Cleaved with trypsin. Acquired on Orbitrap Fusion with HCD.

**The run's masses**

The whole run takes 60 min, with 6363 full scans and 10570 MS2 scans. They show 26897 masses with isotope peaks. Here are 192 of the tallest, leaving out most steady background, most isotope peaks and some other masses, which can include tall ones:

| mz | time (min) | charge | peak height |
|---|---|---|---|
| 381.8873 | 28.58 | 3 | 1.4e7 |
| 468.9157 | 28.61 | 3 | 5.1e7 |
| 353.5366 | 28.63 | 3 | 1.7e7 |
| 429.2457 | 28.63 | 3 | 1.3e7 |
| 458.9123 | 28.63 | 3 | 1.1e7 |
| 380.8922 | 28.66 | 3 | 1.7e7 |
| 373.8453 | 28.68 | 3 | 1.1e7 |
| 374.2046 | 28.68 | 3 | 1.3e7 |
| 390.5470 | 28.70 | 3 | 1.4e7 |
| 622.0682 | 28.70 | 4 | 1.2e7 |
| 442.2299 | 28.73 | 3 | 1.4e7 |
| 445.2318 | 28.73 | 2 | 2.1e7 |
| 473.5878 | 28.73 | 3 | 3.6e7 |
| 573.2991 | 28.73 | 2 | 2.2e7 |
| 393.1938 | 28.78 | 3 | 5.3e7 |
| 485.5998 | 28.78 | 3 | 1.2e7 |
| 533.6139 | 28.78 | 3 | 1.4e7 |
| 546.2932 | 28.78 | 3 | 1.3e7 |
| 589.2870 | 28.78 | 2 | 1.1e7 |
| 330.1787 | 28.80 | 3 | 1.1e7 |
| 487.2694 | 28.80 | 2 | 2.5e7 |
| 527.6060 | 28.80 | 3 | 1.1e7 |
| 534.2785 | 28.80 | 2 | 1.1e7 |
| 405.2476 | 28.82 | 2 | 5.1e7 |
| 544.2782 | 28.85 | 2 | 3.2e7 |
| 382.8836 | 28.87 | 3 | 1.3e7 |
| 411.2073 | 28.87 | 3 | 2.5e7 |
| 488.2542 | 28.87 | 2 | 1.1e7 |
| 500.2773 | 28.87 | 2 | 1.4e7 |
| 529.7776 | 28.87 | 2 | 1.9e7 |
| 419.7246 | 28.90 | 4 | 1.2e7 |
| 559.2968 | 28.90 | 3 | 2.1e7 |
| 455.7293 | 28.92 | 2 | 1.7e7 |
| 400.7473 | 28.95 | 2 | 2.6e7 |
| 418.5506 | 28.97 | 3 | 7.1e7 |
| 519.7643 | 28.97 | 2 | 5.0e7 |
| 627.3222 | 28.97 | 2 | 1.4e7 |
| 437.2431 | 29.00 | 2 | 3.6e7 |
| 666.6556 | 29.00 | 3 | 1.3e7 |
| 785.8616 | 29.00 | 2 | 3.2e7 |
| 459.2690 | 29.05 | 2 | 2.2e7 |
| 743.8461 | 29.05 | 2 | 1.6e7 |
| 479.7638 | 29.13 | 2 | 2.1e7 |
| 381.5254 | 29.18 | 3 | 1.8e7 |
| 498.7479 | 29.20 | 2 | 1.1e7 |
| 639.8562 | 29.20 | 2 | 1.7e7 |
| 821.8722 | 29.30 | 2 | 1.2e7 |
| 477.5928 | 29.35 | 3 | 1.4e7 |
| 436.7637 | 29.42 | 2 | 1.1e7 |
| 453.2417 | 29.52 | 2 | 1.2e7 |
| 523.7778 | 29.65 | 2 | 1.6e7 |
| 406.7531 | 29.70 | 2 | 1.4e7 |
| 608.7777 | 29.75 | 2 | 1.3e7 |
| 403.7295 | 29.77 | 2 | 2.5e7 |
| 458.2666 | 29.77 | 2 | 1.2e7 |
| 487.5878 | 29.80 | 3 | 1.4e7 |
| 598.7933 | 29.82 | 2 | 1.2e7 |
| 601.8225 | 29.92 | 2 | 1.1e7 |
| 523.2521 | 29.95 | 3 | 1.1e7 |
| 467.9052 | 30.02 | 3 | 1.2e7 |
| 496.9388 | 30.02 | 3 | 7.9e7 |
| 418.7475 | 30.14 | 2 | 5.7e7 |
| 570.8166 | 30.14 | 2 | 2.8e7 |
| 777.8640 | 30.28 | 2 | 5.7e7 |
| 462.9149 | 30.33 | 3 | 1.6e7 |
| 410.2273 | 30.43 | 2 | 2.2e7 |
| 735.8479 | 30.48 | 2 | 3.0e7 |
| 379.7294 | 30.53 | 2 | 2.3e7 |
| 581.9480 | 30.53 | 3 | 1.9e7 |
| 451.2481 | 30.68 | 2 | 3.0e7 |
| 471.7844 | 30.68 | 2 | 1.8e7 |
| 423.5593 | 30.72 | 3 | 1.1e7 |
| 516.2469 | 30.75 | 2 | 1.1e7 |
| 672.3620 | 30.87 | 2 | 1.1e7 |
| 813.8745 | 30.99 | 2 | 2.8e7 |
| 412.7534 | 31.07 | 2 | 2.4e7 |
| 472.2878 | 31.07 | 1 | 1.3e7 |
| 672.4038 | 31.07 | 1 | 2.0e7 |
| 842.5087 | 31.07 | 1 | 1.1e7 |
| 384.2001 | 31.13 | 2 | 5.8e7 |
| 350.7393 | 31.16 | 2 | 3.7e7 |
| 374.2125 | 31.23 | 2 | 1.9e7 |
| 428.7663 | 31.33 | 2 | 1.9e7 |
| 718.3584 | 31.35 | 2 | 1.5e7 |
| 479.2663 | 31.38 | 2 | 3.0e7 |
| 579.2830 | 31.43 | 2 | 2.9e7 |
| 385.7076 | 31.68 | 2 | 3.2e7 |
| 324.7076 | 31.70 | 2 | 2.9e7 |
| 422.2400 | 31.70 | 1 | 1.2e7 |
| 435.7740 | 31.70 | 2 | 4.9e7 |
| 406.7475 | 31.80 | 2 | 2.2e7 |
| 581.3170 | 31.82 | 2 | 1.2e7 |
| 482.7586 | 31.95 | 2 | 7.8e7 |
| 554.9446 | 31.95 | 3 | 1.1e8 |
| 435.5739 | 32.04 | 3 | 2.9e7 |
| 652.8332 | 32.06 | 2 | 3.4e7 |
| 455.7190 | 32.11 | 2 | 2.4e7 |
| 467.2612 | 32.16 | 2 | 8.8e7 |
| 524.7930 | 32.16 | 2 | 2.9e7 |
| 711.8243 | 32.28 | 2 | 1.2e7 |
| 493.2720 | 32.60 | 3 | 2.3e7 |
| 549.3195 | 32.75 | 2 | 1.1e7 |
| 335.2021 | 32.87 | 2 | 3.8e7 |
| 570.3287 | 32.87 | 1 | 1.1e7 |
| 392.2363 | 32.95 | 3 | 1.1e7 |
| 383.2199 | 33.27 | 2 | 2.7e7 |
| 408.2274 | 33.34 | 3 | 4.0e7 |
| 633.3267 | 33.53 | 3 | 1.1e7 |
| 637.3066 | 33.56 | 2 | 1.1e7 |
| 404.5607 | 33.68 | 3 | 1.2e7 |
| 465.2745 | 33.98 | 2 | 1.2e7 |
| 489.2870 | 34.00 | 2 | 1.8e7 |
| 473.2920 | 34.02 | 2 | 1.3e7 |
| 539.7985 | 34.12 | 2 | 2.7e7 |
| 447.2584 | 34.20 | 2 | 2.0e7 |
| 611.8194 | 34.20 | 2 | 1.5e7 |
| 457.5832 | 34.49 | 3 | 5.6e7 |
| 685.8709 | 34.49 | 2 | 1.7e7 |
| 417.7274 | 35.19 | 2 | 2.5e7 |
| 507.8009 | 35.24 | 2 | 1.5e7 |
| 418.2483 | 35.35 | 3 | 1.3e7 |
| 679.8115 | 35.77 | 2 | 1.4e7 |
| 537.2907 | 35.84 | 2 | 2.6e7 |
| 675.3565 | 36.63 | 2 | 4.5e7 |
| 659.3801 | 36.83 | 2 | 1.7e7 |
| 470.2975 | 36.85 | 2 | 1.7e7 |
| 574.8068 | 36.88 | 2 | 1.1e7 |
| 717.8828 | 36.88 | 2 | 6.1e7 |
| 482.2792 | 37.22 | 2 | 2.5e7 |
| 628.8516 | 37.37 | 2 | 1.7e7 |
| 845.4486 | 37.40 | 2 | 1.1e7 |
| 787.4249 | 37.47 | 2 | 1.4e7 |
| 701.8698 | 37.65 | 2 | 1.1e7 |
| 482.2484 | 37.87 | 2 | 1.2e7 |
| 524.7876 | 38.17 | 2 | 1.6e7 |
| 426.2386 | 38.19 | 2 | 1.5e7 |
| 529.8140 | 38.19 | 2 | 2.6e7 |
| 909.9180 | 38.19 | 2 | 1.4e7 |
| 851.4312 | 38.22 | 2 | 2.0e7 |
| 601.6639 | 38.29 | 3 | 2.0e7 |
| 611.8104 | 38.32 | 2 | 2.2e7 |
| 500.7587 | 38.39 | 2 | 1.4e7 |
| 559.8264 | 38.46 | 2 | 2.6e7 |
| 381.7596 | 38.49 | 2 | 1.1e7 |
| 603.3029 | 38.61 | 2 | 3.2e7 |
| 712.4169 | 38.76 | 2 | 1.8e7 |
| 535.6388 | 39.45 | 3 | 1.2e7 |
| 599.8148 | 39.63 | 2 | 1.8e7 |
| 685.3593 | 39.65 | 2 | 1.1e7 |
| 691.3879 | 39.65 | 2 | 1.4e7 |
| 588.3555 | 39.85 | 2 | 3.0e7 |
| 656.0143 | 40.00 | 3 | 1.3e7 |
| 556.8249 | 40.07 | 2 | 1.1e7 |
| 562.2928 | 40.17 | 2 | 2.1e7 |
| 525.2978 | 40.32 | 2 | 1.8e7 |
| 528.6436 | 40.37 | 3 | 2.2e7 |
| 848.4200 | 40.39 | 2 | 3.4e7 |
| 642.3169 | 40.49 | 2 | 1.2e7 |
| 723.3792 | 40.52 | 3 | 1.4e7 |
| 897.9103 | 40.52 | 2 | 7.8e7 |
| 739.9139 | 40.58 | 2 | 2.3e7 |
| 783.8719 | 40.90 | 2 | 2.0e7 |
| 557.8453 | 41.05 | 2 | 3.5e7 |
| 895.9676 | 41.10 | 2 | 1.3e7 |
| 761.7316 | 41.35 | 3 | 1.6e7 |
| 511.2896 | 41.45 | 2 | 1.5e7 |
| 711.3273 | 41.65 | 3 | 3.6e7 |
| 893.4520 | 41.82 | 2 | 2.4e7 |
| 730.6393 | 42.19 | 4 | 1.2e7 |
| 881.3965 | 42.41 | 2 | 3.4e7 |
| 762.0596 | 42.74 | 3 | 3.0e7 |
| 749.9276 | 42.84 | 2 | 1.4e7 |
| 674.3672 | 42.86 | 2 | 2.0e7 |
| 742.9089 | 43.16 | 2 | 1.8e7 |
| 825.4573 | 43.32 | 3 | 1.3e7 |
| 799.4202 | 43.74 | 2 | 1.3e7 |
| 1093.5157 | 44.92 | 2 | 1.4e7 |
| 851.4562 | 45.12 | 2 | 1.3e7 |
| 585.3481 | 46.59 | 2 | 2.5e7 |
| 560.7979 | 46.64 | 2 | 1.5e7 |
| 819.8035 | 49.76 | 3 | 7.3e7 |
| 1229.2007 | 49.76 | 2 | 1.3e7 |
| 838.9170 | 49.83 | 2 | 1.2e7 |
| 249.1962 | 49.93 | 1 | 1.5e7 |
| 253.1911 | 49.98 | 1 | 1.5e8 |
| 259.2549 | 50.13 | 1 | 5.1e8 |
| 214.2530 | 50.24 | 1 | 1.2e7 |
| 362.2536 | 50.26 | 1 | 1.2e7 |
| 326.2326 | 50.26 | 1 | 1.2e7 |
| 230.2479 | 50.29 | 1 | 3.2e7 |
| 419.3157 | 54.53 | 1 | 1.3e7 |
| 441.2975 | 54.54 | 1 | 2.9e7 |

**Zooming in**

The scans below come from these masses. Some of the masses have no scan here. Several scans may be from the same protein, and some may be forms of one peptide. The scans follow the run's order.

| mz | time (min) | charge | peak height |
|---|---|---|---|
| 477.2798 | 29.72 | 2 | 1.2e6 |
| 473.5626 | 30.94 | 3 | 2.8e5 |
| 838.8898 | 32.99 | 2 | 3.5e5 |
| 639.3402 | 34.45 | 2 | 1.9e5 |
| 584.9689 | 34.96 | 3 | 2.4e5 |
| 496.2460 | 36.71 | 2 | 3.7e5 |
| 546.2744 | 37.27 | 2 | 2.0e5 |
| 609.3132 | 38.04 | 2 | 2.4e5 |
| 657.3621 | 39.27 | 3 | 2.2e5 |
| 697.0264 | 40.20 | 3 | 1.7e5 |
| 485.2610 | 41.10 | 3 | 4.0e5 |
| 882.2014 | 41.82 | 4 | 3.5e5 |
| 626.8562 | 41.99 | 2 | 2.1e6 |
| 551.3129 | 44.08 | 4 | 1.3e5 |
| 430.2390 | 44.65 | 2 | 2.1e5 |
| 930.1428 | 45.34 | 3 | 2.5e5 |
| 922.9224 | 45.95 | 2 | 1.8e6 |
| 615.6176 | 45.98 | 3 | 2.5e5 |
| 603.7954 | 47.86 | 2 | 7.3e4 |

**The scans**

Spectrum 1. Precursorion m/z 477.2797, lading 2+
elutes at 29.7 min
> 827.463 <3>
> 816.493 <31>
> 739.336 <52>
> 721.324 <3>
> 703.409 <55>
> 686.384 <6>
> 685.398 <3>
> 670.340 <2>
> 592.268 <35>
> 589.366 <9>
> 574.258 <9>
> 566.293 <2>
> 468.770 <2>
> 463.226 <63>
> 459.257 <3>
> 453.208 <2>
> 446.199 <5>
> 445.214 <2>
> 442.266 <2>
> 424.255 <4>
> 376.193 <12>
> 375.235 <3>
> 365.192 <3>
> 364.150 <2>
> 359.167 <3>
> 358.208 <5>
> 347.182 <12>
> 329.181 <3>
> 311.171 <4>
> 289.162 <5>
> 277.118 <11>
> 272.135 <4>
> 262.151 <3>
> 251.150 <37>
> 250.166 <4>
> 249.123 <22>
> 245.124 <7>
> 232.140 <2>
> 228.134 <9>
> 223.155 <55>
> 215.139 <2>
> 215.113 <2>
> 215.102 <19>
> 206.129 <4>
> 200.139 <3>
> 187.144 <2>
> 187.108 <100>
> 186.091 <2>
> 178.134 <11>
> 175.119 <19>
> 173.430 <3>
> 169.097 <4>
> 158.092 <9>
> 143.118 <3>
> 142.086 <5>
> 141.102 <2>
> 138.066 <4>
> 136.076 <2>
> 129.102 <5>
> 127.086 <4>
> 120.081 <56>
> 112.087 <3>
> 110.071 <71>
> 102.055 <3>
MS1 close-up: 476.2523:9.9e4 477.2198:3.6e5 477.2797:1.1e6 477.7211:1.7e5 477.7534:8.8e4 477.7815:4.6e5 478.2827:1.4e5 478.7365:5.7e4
Assigned peaks: 175.119 is y1+ | 262.151 is y2+ | 375.235 is y3+ | 589.366 is y5+ | 703.409 is y6+ | 816.493 is y7+ | 251.150 is b2+ | 365.192 is b3+ | 158.092 is y1-NH3+ | 245.124 is y2-NH3+ | 358.208 is y3-NH3+ | 459.257 is y4-NH3+ | 685.398 is y6-H2O+ | 686.384 is y6-NH3+ | 347.182 is b3-H2O+ | 223.155 is a2+ | 468.770 is p-NH3++ | 311.171 is int(NIT-H2O) | 329.181 is int(NIT) | 442.266 is int(LNIT) | 110.071 is imm. H | 112.087 is imm. R-NH3
Shortlist:
1. HLNITLSR [high]

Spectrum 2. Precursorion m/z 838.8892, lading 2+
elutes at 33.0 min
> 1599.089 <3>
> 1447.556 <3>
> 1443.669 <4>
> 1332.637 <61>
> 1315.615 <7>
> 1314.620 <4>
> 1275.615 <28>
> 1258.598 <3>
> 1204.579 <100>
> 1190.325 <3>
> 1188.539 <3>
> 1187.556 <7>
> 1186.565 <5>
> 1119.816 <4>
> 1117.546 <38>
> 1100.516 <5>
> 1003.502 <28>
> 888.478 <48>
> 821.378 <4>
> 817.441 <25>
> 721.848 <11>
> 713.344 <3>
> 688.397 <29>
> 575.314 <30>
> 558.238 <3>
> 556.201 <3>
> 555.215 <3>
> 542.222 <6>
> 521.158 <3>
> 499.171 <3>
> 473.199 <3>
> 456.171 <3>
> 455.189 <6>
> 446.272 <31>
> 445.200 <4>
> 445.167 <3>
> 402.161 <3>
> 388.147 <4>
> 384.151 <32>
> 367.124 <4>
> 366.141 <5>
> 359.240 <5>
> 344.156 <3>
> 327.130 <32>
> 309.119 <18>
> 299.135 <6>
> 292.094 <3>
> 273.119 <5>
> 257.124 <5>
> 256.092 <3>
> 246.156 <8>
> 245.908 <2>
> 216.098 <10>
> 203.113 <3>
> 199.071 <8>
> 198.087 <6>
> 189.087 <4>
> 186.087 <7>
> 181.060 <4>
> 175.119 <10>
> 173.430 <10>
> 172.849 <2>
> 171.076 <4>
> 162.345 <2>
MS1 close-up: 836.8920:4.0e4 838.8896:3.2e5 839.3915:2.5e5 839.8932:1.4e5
Assigned peaks: 175.119 is y1+ | 246.156 is y2+ | 359.240 is y3+ | 446.272 is y4+ | 575.314 is y5+ | 688.397 is y6+ | 817.441 is y7+ | 888.478 is y8+ | 1003.502 is y9+ | 1117.546 is y10+ | 1204.579 is y11+ | 1275.615 is y12+ | 1332.637 is y13+ | 402.161 is b4+ | 473.199 is b5+ | 1100.516 is y10-NH3+ | 1186.565 is y11-H2O+ | 1187.556 is y11-NH3+ | 1258.598 is y12-NH3+ | 1314.620 is y13-H2O+ | 1315.615 is y13-NH3+ | 1443.669 is y14-NH3+ | 721.848 is y14-H2O++ | 199.071 is b2-H2O+ | 327.130 is b3-H2O+ | 384.151 is b4-H2O+ | 455.189 is b5-H2O+ | 456.171 is b5-NH3+ | 542.222 is b6-H2O+ | 189.087 is a2+ | 445.200 is a5+ | 186.087 is int(QG) | 198.087 is int(SQ-H2O) | 216.098 is int(SQ) | 257.124 is int(QGA) | 273.119 is int(SQG) | 344.156 is int(SQGA) | 388.147 is int(ASND)
Shortlist:
1. ESQGASNDAEIESLAR [very high]

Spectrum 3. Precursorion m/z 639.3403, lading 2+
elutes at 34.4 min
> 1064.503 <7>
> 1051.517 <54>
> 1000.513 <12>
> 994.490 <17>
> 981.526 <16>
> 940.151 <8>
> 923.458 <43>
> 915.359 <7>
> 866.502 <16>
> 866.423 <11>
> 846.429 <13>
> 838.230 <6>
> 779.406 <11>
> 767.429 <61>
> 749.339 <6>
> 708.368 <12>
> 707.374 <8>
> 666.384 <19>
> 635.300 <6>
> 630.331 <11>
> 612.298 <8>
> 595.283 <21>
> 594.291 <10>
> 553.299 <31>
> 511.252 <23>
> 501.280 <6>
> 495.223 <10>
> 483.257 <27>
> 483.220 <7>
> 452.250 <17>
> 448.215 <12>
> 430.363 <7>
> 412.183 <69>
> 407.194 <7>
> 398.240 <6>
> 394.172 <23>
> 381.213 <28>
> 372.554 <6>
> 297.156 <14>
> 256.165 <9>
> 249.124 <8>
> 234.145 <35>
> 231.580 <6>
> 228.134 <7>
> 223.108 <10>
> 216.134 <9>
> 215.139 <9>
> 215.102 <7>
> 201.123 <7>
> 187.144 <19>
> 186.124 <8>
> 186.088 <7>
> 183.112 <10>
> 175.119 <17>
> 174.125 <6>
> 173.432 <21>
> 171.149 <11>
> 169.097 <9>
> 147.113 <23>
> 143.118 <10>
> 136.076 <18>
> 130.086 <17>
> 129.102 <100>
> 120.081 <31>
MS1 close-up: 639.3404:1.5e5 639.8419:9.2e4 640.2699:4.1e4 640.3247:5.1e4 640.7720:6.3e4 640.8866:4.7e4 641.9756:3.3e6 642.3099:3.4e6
Assigned peaks: 147.113 is y1+ | 234.145 is y2+ | 381.213 is y3+ | 452.250 is y4+ | 553.299 is y5+ | 666.384 is y6+ | 767.429 is y7+ | 866.502 is y8+ | 981.526 is y9+ | 297.156 is b3+ | 412.183 is b4+ | 511.252 is b5+ | 612.298 is b6+ | 129.102 is y1-H2O+ | 130.086 is y1-NH3+ | 216.134 is y2-H2O+ | 394.172 is b4-H2O+ | 594.291 is b6-H2O+ | 707.374 is b7-H2O+ | 483.257 is a5+ | 630.331 is p-H2O++ | 183.112 is int(VT-H2O) | 186.124 is int(GK) | 187.144 is int(TI-CO) | 201.123 is int(VT) | 215.102 is int(DV) | 215.139 is int(TI) | 407.194 is int(TAFS) | 120.081 is imm. F
Shortlist:
1. [-17.0265]-QGKDVTITAFSK [very high]

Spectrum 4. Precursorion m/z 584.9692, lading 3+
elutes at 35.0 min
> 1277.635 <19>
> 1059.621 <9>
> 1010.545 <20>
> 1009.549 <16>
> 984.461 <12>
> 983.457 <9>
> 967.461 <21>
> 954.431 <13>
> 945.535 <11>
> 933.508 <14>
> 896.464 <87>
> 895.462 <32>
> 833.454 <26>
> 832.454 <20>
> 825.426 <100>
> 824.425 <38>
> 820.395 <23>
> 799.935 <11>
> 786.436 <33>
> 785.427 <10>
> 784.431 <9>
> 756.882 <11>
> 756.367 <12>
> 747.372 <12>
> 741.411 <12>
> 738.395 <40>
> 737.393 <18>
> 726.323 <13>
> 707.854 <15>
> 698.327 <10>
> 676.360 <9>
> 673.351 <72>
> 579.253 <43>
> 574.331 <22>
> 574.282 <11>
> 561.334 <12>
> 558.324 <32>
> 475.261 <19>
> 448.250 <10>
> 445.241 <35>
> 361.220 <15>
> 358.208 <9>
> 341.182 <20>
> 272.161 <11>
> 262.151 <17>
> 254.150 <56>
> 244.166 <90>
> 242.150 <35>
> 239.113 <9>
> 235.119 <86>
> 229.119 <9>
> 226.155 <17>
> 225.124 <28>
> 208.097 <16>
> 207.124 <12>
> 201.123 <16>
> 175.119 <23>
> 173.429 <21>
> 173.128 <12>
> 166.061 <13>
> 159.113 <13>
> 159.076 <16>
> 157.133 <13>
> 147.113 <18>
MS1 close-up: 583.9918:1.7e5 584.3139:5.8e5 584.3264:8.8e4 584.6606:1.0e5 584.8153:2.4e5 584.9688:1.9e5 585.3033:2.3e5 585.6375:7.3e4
Assigned peaks: 147.113 is y1+ | 244.166 is y2+ | 358.208 is y3+ | 445.241 is y4+ | 558.324 is y5+ | 673.351 is y6+ | 786.436 is y7+ | 933.508 is y8+ | 1277.635 is y11+ | 707.854 is y12++ | 242.150 is b2+ | 820.395 is b7+ | 967.461 is b8+ | 226.155 is y2-H2O+ | 341.182 is y3-NH3+ | 747.372 is y13-H2O++ | 225.124 is b2-NH3+ | 579.253 is int(PHTQD) | 726.323 is int(PHTQDF)
Shortlist:
1. LQPHTQDFLDISNPK [very high]
Probably co-isolated: ASLASYVNVSR, charge 2, m/z 583.81; its peaks: 159.076 is b2+ | 175.119 is y1+ | 262.151 is y2+ | 272.161 is b3+ | 361.220 is y3+ | 475.261 is y4+ | 574.331 is y5+ | 737.393 is y6+ | 824.425 is y7+ | 895.462 is y8+

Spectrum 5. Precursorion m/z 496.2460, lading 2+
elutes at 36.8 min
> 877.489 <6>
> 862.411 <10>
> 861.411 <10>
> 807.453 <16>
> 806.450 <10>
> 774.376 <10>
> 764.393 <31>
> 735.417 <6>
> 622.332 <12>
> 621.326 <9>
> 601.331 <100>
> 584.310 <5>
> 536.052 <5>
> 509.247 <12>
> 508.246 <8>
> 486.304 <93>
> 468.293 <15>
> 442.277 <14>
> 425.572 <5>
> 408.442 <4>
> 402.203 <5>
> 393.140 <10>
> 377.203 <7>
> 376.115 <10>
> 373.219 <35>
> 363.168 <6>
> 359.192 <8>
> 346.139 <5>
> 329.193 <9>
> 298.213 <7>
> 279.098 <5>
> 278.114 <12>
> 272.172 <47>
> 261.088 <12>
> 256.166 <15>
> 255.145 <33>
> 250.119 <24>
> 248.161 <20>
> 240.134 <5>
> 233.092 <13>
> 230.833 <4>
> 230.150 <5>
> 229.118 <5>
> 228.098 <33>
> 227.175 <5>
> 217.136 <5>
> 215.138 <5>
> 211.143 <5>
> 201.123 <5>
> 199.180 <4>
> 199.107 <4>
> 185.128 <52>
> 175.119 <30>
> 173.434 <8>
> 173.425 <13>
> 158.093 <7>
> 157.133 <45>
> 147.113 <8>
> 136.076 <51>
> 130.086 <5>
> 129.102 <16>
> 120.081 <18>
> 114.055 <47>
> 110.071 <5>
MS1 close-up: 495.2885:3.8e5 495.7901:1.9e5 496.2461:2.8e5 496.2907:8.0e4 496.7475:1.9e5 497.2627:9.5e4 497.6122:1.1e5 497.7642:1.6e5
Assigned peaks: 175.119 is y1+ | 272.172 is y2+ | 373.219 is y3+ | 486.304 is y4+ | 601.331 is y5+ | 764.393 is y6+ | 114.055 is b1+ | 228.098 is b2+ | 158.093 is y1-NH3+ | 255.145 is y2-NH3+ | 468.293 is y4-H2O+ | 584.310 is y5-NH3+ | 861.411 is y7-NH3+ | 363.168 is a3+ | 199.107 is int(TP) | 201.123 is int(DL-CO) | 215.138 is int(LT) | 229.118 is int(DL) | 250.119 is int(NY-CO) | 278.114 is int(NY) | 279.098 is int(YD) | 393.140 is int(NYD) | 136.076 is imm. Y | 862.411 is y7-NH3+ iso1
Shortlist:
1. [+42.0106]-ANYDLTPR [very high]
Probably co-isolated: LAALLMETK, charge 2, m/z 495.29; its peaks: 147.113 is y1+ | 185.128 is b2+ | 248.161 is y2+ | 256.166 is b3+ | 377.203 is y3+ | 508.246 is y4+ | 621.326 is y5+

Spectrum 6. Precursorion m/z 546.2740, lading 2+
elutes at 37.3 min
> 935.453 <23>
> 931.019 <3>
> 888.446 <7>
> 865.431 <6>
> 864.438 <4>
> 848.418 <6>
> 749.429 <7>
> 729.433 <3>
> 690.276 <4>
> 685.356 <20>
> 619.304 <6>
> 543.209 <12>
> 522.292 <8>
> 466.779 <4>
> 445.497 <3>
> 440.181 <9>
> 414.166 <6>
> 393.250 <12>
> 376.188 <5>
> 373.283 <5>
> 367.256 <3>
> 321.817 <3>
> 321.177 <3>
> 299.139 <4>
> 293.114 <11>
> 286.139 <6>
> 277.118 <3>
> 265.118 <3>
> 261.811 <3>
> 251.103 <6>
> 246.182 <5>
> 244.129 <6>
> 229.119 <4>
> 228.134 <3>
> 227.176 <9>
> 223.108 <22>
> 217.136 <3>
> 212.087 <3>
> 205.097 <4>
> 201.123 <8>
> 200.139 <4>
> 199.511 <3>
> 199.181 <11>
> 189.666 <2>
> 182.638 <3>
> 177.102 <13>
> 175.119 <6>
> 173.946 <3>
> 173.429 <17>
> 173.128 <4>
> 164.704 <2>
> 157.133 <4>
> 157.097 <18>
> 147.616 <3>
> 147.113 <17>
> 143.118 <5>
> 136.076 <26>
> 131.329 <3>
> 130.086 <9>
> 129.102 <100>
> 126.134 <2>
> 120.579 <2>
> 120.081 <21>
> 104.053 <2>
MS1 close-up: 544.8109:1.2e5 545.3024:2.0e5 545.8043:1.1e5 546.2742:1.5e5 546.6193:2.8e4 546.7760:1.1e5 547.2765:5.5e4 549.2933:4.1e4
Assigned peaks: 147.113 is y1+ | 246.182 is y2+ | 393.250 is y3+ | 522.292 is y4+ | 685.356 is y5+ | 848.418 is y6+ | 935.453 is y7+ | 157.097 is b2+ | 244.129 is b3+ | 130.086 is y1-NH3+ | 129.102 is a2+ | 223.108 is int(SY-CO) | 251.103 is int(SY) | 265.118 is int(YE-CO) | 277.118 is int(EF) | 293.114 is int(YE) | 376.188 is int(EFV) | 414.166 is int(SYY) | 440.181 is int(YEF) | 543.209 is int(SYYE) | 120.081 is imm. F | 136.076 is imm. Y
Shortlist:
1. GVSYYEFVK [very high]

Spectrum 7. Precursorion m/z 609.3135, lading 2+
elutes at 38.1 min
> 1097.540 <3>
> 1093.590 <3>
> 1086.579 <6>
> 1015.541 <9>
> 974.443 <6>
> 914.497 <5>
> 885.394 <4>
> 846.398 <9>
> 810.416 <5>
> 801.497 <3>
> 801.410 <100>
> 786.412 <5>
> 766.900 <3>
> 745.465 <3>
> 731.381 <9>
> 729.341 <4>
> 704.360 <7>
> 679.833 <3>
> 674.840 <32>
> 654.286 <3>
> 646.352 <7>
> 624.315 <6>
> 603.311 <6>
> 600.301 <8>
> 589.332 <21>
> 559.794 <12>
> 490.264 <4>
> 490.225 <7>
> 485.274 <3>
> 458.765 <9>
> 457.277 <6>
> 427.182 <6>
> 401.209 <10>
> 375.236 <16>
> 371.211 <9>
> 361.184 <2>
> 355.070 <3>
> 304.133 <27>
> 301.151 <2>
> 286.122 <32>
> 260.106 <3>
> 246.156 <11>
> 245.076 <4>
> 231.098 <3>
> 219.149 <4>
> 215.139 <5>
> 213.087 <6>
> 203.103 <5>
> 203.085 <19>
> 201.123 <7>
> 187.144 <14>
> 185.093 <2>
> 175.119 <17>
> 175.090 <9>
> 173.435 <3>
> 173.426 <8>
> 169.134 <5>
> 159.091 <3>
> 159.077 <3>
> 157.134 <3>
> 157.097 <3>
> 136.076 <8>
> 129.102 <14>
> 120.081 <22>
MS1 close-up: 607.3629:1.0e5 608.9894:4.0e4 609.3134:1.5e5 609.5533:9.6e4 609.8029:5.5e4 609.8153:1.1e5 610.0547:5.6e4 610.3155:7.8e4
Assigned peaks: 175.119 is y1+ | 375.236 is y3+ | 490.264 is y4+ | 589.332 is y5+ | 704.360 is y6+ | 801.410 is y7+ | 401.209 is y7++ | 914.497 is y8+ | 1015.541 is y9+ | 1086.579 is y10+ | 203.085 is b2+ | 304.133 is b3+ | 286.122 is b3-H2O+ | 175.090 is a2+ | 185.093 is int(PD-CO) | 187.144 is int(TI-CO) | 201.123 is int(LS) | 213.087 is int(PD) | 215.139 is int(TI) | 427.182 is int(PDVD)
Shortlist:
1. MATIPDVDLSR [very high]

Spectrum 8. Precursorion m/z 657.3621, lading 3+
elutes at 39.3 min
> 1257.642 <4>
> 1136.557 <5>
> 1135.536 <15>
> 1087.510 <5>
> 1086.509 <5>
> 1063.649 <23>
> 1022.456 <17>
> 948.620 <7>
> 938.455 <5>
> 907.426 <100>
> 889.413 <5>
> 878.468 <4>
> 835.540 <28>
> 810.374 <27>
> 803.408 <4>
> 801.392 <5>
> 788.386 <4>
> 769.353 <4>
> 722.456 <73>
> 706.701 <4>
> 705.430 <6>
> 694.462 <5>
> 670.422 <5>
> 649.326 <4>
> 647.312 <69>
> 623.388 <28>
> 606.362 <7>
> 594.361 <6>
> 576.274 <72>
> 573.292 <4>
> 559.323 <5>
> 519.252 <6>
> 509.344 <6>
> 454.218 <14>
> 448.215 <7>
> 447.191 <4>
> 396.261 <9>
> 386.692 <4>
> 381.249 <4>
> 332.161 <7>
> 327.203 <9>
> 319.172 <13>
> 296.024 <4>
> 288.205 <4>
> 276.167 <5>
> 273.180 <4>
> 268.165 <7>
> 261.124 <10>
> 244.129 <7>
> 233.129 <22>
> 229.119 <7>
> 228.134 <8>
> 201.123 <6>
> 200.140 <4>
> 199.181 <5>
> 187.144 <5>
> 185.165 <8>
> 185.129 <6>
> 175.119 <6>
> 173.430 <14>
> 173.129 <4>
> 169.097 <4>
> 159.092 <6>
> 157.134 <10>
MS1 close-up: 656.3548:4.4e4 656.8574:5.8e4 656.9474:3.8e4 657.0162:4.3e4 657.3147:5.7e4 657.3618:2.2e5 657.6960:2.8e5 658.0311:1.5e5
Assigned peaks: 175.119 is y1+ | 319.172 is y3+ | 448.215 is y4+ | 519.252 is y5+ | 576.274 is y6+ | 647.312 is y7+ | 810.374 is y8+ | 907.426 is y9+ | 454.218 is y9++ | 1022.456 is y10+ | 1135.536 is y11+ | 396.261 is b4+ | 509.344 is b5+ | 623.388 is b6+ | 722.456 is b7+ | 835.540 is b8+ | 948.620 is b9+ | 1063.649 is b10+ | 889.413 is y9-H2O+ | 606.362 is b6-NH3+ | 705.430 is b7-NH3+ | 694.462 is a7+ | 169.097 is int(PA) | 200.140 is int(IN-CO) | 201.123 is int(ID-CO) | 228.134 is int(IN) | 229.119 is int(ID) | 233.129 is int(PY-CO) | 261.124 is int(PY) | 268.165 is int(PAV) | 327.203 is int(VIN) | 332.161 is int(PYA) | 381.249 is int(PAVI) | 594.361 is int(PAVINV)
Shortlist:
1. KPAVINVIIDPYAGAESGR [very high]

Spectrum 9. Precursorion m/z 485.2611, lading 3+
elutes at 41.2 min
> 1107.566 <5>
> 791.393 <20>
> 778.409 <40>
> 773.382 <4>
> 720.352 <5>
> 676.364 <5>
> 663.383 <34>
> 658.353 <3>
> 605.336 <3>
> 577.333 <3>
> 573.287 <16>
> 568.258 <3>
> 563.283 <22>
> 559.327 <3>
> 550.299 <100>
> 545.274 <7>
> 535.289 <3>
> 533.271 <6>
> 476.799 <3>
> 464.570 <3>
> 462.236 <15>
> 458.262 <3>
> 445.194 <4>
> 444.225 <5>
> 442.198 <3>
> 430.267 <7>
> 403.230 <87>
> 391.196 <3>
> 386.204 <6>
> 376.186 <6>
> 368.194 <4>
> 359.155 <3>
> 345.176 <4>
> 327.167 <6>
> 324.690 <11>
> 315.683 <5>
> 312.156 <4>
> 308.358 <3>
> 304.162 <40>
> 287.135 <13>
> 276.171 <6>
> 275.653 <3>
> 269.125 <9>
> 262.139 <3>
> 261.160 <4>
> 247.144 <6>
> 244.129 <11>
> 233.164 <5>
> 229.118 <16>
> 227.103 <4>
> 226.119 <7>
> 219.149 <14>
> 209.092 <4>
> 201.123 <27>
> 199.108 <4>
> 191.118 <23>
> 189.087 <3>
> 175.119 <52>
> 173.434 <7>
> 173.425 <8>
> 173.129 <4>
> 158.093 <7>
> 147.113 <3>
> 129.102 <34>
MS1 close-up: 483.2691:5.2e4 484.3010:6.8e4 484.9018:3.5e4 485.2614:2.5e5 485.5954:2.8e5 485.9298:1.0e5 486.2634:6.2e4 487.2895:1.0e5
Assigned peaks: 175.119 is y1+ | 304.162 is y2+ | 403.230 is y3+ | 550.299 is y4+ | 275.653 is y4++ | 663.383 is y5+ | 778.409 is y6+ | 1107.566 is y9+ | 462.236 is b4+ | 563.283 is b5+ | 676.364 is b6+ | 791.393 is b7+ | 158.093 is y1-NH3+ | 287.135 is y2-NH3+ | 386.204 is y3-NH3+ | 533.271 is y4-NH3+ | 444.225 is b4-H2O+ | 545.274 is b5-H2O+ | 658.353 is b6-H2O+ | 773.382 is b7-H2O+ | 191.118 is a2+ | 535.289 is a5+ | 201.123 is int(ID-CO) | 219.149 is int(FV-CO) | 229.118 is int(ID) | 233.164 is int(LF-CO) | 244.129 is int(KD) | 247.144 is int(FV) | 261.160 is int(LF) | 276.171 is int(FK) | 327.167 is int(KDT-H2O) | 345.176 is int(KDT) | 376.186 is int(DLF) | 391.196 is int(FKD) | 445.194 is int(DTID) | 458.262 is int(KDTI)
Shortlist:
1. AFKDTIDLFVER [very high]

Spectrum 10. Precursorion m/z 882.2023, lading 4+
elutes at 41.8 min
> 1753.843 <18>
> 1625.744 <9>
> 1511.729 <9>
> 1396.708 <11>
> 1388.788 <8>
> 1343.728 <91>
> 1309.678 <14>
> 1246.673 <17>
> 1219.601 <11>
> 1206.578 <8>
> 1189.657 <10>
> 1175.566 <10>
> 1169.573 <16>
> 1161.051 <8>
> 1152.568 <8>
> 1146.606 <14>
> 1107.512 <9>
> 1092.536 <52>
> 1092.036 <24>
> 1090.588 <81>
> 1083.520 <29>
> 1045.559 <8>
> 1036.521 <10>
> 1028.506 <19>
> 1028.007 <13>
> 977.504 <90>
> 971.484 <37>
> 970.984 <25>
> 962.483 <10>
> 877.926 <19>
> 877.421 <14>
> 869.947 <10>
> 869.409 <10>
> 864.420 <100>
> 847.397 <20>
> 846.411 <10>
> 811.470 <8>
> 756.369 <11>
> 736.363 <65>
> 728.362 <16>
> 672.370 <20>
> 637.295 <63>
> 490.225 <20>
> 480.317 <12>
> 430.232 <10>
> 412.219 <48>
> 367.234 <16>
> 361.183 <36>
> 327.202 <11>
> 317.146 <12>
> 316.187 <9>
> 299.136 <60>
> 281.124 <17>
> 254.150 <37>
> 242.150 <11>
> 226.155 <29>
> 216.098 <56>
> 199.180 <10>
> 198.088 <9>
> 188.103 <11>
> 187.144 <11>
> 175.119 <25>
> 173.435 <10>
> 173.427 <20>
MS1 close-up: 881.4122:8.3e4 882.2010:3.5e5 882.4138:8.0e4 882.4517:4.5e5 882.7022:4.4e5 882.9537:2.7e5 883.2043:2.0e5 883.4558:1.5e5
Assigned peaks: 175.119 is y1+ | 361.183 is y3+ | 490.225 is y4+ | 637.295 is y5+ | 736.363 is y6+ | 864.420 is y7+ | 977.504 is y8+ | 1090.588 is y9+ | 1189.657 is y10+ | 1246.673 is y11+ | 1343.728 is y12+ | 672.370 is y12++ | 216.098 is b2+ | 317.146 is b3+ | 430.232 is b4+ | 869.947 is b15++ | 970.984 is b17++ | 1028.007 is b18++ | 1092.036 is b19++ | 728.362 is b19+++ | 846.411 is y7-H2O+ | 847.397 is y7-NH3+ | 198.088 is b2-H2O+ | 299.136 is b3-H2O+ | 412.219 is b4-H2O+ | 1083.520 is b19-NH3++ | 188.103 is a2+ | 242.150 is int(IQ) | 254.150 is int(PGV) | 316.187 is int(TTI) | 327.202 is int(PTK) | 367.234 is int(PGVL) | 480.317 is int(PGVLI) | 971.484 is b17++ iso1 | 1028.506 is b18++ iso1 | 1092.536 is b19++ iso1
Shortlist:
1. NTTIPTKKEQVFSTYSDNQPGVLIQVFEGER [very high]

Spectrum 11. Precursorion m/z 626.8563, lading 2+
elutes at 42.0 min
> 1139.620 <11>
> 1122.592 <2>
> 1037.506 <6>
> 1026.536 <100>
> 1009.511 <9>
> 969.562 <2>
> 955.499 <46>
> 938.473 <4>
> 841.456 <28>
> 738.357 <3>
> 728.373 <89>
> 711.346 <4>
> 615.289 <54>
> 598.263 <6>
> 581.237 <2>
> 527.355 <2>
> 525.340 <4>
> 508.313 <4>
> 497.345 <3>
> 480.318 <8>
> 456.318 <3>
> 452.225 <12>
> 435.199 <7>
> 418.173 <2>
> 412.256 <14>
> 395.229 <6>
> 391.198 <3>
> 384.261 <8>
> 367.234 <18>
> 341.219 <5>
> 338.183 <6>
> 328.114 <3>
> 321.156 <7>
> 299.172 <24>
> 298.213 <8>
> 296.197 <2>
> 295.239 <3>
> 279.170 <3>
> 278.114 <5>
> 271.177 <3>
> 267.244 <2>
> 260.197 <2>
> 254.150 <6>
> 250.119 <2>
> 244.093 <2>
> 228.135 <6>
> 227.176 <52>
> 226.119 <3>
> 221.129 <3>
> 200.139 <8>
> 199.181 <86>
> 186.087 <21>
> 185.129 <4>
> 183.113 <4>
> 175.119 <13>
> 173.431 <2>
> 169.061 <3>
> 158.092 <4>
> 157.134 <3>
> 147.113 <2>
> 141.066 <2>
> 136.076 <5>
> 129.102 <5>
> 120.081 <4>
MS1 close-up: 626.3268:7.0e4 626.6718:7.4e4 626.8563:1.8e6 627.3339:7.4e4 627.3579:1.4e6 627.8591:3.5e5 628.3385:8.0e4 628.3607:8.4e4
Assigned peaks: 175.119 is y1+ | 338.183 is y2+ | 452.225 is y3+ | 615.289 is y4+ | 728.373 is y5+ | 841.456 is y6+ | 955.499 is y7+ | 1026.536 is y8+ | 1139.620 is y9+ | 227.176 is b2+ | 298.213 is b3+ | 412.256 is b4+ | 525.340 is b5+ | 158.092 is y1-NH3+ | 321.156 is y2-NH3+ | 435.199 is y3-NH3+ | 598.263 is y4-NH3+ | 711.346 is y5-NH3+ | 938.473 is y7-NH3+ | 1009.511 is y8-NH3+ | 1122.592 is y9-NH3+ | 395.229 is b4-NH3+ | 508.313 is b5-NH3+ | 199.181 is a2+ | 384.261 is a4+ | 497.345 is a5+ | 157.134 is int(LA-CO) | 185.129 is int(LA) | 186.087 is int(AN) | 200.139 is int(NI-CO) | 228.135 is int(NI) | 250.119 is int(YN-CO) | 278.114 is int(YN) | 299.172 is int(LAN) | 341.219 is int(NIL) | 391.198 is int(LYN) | 136.076 is imm. Y
Shortlist:
1. LLANILYNYR [very high]

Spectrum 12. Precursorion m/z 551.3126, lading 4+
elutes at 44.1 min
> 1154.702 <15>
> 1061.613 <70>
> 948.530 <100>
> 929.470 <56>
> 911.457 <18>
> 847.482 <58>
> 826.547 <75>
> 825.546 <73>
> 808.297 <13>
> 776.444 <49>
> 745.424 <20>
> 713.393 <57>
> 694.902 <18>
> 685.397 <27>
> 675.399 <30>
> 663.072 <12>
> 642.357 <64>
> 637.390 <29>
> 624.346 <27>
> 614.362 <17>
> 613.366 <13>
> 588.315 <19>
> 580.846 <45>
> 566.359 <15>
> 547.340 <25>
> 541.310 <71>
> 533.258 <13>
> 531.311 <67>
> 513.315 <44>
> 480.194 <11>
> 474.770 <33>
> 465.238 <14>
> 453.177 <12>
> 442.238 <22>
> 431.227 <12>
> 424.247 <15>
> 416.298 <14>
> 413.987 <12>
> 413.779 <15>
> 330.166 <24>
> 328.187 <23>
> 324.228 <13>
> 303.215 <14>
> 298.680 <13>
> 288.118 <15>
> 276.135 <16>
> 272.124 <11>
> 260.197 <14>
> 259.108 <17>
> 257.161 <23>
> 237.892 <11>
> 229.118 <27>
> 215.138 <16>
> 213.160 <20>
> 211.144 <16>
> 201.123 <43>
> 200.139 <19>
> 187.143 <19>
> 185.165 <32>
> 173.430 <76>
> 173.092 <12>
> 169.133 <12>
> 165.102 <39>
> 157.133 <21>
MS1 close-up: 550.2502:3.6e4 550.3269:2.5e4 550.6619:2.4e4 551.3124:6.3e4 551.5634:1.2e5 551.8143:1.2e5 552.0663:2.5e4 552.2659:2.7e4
Assigned peaks: 303.215 is y2+ | 416.298 is y3+ | 547.340 is y4+ | 675.399 is y5+ | 776.444 is y6+ | 847.482 is y7+ | 424.247 is y7++ | 948.530 is y8+ | 474.770 is y8++ | 1061.613 is y9+ | 531.311 is y9++ | 580.846 is y10++ | 637.390 is y11++ | 694.902 is y12++ | 745.424 is y13++ | 442.238 is b4+ | 541.310 is b5+ | 642.357 is b6+ | 713.393 is b7+ | 929.470 is b9+ | 465.238 is b9++ | 200.139 is y3-NH3++ | 624.346 is b6-H2O+ | 911.457 is b9-H2O+ | 513.315 is a5+ | 614.362 is a6+ | 685.397 is a7+ | 173.092 is int(TA) | 185.165 is int(LV-CO) | 187.143 is int(LT-CO) | 201.123 is int(VT) | 213.160 is int(LV) | 215.138 is int(LT) | 229.118 is int(DL) | 272.124 is int(DGV) | 288.118 is int(ATD) | 328.187 is int(DLV) | 330.166 is int(TDL)
Shortlist:
1. LRDGVTATDLVLTATQMLRK [very high]

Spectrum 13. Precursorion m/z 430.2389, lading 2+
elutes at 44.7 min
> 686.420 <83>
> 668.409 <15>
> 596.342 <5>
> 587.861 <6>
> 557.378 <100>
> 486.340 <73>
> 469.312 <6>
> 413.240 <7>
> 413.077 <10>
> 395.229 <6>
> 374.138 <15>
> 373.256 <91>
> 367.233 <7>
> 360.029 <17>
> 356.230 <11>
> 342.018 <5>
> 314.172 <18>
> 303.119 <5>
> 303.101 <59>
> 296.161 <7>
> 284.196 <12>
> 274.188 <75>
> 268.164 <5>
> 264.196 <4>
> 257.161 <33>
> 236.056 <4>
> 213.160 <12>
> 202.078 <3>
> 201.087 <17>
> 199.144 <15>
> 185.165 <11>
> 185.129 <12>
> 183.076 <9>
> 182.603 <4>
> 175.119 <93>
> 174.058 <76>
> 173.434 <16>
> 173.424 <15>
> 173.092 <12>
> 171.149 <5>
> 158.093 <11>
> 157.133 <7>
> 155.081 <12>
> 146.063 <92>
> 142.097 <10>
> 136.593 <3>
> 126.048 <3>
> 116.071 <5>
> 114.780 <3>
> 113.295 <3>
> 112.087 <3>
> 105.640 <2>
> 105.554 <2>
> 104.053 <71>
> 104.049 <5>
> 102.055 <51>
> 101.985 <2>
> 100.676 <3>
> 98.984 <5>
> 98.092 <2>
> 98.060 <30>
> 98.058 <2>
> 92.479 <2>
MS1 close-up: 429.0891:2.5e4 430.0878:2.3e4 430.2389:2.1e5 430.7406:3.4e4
Assigned peaks: 175.119 is y1+ | 274.188 is y2+ | 373.256 is y3+ | 486.340 is y4+ | 557.378 is y5+ | 686.420 is y6+ | 174.058 is b1+ | 303.101 is b2+ | 374.138 is b3+ | 158.093 is y1-NH3+ | 257.161 is y2-NH3+ | 356.230 is y3-NH3+ | 469.312 is y4-NH3+ | 668.409 is y6-H2O+ | 146.063 is a1+ | 157.133 is int(AL-CO) | 171.149 is int(VV-CO) | 173.092 is int(EA-CO) | 183.076 is int(EA-H2O) | 185.129 is int(AL) | 185.165 is int(LV-CO) | 199.144 is int(VV) | 201.087 is int(EA) | 213.160 is int(LV) | 284.196 is int(ALV) | 296.161 is int(EAL-H2O) | 314.172 is int(EAL) | 413.240 is int(EALV) | 102.055 is imm. E | 104.053 is imm. M | 112.087 is imm. R-NH3
Shortlist:
1. [+42.0106]-MEALVVR [very high]

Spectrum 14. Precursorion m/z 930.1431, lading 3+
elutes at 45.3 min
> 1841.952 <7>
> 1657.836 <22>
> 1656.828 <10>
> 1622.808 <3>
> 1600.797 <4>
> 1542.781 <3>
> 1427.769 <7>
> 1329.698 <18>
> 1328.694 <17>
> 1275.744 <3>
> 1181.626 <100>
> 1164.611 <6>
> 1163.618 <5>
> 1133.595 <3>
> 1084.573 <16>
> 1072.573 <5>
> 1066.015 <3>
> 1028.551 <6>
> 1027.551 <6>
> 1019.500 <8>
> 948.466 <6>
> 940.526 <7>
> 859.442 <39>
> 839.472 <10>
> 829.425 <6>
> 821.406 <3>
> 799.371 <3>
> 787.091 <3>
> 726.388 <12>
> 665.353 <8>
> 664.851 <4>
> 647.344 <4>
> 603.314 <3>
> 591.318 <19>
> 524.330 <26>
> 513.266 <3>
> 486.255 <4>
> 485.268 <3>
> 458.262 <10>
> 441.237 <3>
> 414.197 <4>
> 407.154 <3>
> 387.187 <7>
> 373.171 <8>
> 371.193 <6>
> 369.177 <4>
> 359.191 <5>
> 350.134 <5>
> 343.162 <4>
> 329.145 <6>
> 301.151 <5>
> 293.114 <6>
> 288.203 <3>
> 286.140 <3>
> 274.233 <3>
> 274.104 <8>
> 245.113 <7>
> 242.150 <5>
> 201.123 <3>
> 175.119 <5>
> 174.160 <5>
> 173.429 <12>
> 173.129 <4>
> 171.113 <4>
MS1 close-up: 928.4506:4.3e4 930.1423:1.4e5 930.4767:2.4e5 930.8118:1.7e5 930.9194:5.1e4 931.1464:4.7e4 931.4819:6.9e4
Assigned peaks: 175.119 is y1+ | 288.203 is y2+ | 524.330 is y4+ | 726.388 is y6+ | 839.472 is y7+ | 940.526 is y8+ | 1027.551 is y9+ | 1084.573 is y10+ | 1181.626 is y11+ | 591.318 is y11++ | 1328.694 is y12+ | 664.851 is y12++ | 1427.769 is y13+ | 1542.781 is y14+ | 1656.828 is y16+ | 201.123 is b2+ | 373.171 is b4+ | 486.255 is b5+ | 948.466 is b9+ | 1019.500 is b10+ | 1163.618 is y11-H2O+ | 173.129 is a2+ | 458.262 is a5+ | 171.113 is int(GL) | 242.150 is int(GIA) | 274.104 is int(TDG) | 286.140 is int(DGL) | 293.114 is int(YE) | 329.145 is int(GGDV) | 343.162 is int(IGGD) | 350.134 is int(YEG) | 359.191 is int(GSTL) | 371.193 is int(EGIA) | 387.187 is int(TDGL) | 1028.551 is y9+ iso1 | 1164.611 is y11-H2O+ iso1 | 1329.698 is y12+ iso1
Shortlist:
1. VTDGLYEGIAIGGDVFPGSTLSDHVLR [very high]

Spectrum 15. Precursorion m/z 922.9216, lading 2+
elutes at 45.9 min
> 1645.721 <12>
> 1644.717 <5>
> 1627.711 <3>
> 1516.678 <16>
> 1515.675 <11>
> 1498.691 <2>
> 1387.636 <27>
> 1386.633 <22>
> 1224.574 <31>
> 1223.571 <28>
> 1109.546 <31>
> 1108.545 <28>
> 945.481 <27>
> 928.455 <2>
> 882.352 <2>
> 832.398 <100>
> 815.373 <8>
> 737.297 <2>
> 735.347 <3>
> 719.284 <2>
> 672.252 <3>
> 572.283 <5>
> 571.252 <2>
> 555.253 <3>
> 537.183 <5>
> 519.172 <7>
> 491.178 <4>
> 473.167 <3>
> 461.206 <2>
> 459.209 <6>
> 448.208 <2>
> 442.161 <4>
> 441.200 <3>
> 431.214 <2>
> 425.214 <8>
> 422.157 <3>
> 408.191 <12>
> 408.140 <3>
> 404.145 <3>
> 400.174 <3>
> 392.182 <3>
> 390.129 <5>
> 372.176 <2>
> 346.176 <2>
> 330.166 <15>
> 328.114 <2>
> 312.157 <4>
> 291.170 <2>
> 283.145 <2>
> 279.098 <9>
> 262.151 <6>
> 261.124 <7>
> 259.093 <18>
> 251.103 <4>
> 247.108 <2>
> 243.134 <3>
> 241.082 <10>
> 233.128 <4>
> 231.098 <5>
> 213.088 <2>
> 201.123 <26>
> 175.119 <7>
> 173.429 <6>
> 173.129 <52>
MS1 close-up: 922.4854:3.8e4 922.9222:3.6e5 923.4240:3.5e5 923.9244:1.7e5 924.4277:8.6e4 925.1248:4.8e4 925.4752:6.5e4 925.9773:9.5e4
Assigned peaks: 175.119 is y1+ | 262.151 is y2+ | 425.214 is y3+ | 572.283 is y4+ | 735.347 is y5+ | 832.398 is y6+ | 945.481 is y7+ | 1108.545 is y8+ | 1223.571 is y9+ | 1386.633 is y10+ | 1515.675 is y11+ | 1644.717 is y12+ | 201.123 is b2+ | 330.166 is b3+ | 459.209 is b4+ | 737.297 is b6+ | 408.191 is y3-NH3+ | 555.253 is y4-NH3+ | 815.373 is y6-NH3+ | 928.455 is y7-NH3+ | 312.157 is b3-H2O+ | 441.200 is b4-H2O+ | 719.284 is b6-H2O+ | 882.352 is b7-H2O+ | 173.129 is a2+ | 431.214 is a4+ | 231.098 is int(EE-CO) | 233.128 is int(PY-CO) | 241.082 is int(EE-H2O) | 243.134 is int(IE) | 251.103 is int(YS) | 259.093 is int(EE) | 261.124 is int(PY) | 279.098 is int(YD) | 372.176 is int(IEE) | 390.129 is int(EYD-H2O) | 392.182 is int(DYL) | 404.145 is int(EEY-H2O) | 408.140 is int(EYD) | 422.157 is int(EEY) | 442.161 is int(YDY) | 537.183 is int(EEYD) | 571.252 is int(PYFY) | 1109.546 is y8+ iso1 | 1224.574 is y9+ iso1 | 1387.636 is y10+ iso1 | 1516.678 is y11+ iso1
Shortlist:
1. SIEEYDYLPYFYSR [very high]

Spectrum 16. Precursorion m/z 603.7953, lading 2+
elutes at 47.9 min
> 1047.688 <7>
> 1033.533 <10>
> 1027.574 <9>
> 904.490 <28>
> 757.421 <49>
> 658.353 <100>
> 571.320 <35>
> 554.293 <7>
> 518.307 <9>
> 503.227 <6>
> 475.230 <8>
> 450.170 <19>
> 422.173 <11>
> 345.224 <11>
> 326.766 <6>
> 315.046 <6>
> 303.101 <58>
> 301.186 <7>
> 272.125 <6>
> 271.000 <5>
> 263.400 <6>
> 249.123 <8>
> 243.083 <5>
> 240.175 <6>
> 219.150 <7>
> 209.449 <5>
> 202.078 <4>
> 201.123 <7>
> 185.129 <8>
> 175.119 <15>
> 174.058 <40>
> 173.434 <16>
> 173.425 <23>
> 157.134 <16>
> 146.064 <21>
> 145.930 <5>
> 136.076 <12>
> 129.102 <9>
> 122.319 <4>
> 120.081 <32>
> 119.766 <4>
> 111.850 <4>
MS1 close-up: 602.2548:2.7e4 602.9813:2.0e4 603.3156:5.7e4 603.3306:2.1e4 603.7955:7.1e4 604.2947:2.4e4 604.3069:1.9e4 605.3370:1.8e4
Assigned peaks: 175.119 is y1+ | 345.224 is y3+ | 571.320 is y5+ | 658.353 is y6+ | 757.421 is y7+ | 904.490 is y8+ | 1033.533 is y9+ | 174.058 is b1+ | 303.101 is b2+ | 450.170 is b3+ | 554.293 is y5-NH3+ | 146.064 is a1+ | 422.173 is a3+ | 120.081 is imm. F
Shortlist:
1. [+42.0106]-MEFVSPEGLR [very high]

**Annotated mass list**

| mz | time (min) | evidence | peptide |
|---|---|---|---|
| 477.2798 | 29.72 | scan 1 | HLNITLSR |
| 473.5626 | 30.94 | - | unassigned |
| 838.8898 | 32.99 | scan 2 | ESQGASNDAEIESLAR |
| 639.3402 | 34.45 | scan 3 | [-17.0265]-QGKDVTITAFSK |
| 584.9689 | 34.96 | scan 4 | LQPHTQDFLDISNPK |
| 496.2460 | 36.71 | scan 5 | [+42.0106]-ANYDLTPR |
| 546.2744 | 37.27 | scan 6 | GVSYYEFVK |
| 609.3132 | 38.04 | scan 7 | MATIPDVDLSR |
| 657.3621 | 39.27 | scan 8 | KPAVINVIIDPYAGAESGR |
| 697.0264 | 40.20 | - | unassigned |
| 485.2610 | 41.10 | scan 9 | AFKDTIDLFVER |
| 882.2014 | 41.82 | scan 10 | NTTIPTKKEQVFSTYSDNQPGVLIQVFEGER |
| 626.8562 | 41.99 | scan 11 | LLANILYNYR |
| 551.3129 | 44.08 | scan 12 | LRDGVTATDLVLTATQMLRK |
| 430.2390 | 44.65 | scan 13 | [+42.0106]-MEALVVR |
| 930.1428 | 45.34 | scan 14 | VTDGLYEGIAIGGDVFPGSTLSDHVLR |
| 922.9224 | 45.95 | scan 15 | SIEEYDYLPYFYSR |
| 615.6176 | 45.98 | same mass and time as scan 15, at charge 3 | SIEEYDYLPYFYSR |
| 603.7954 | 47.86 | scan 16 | [+42.0106]-MEFVSPEGLR |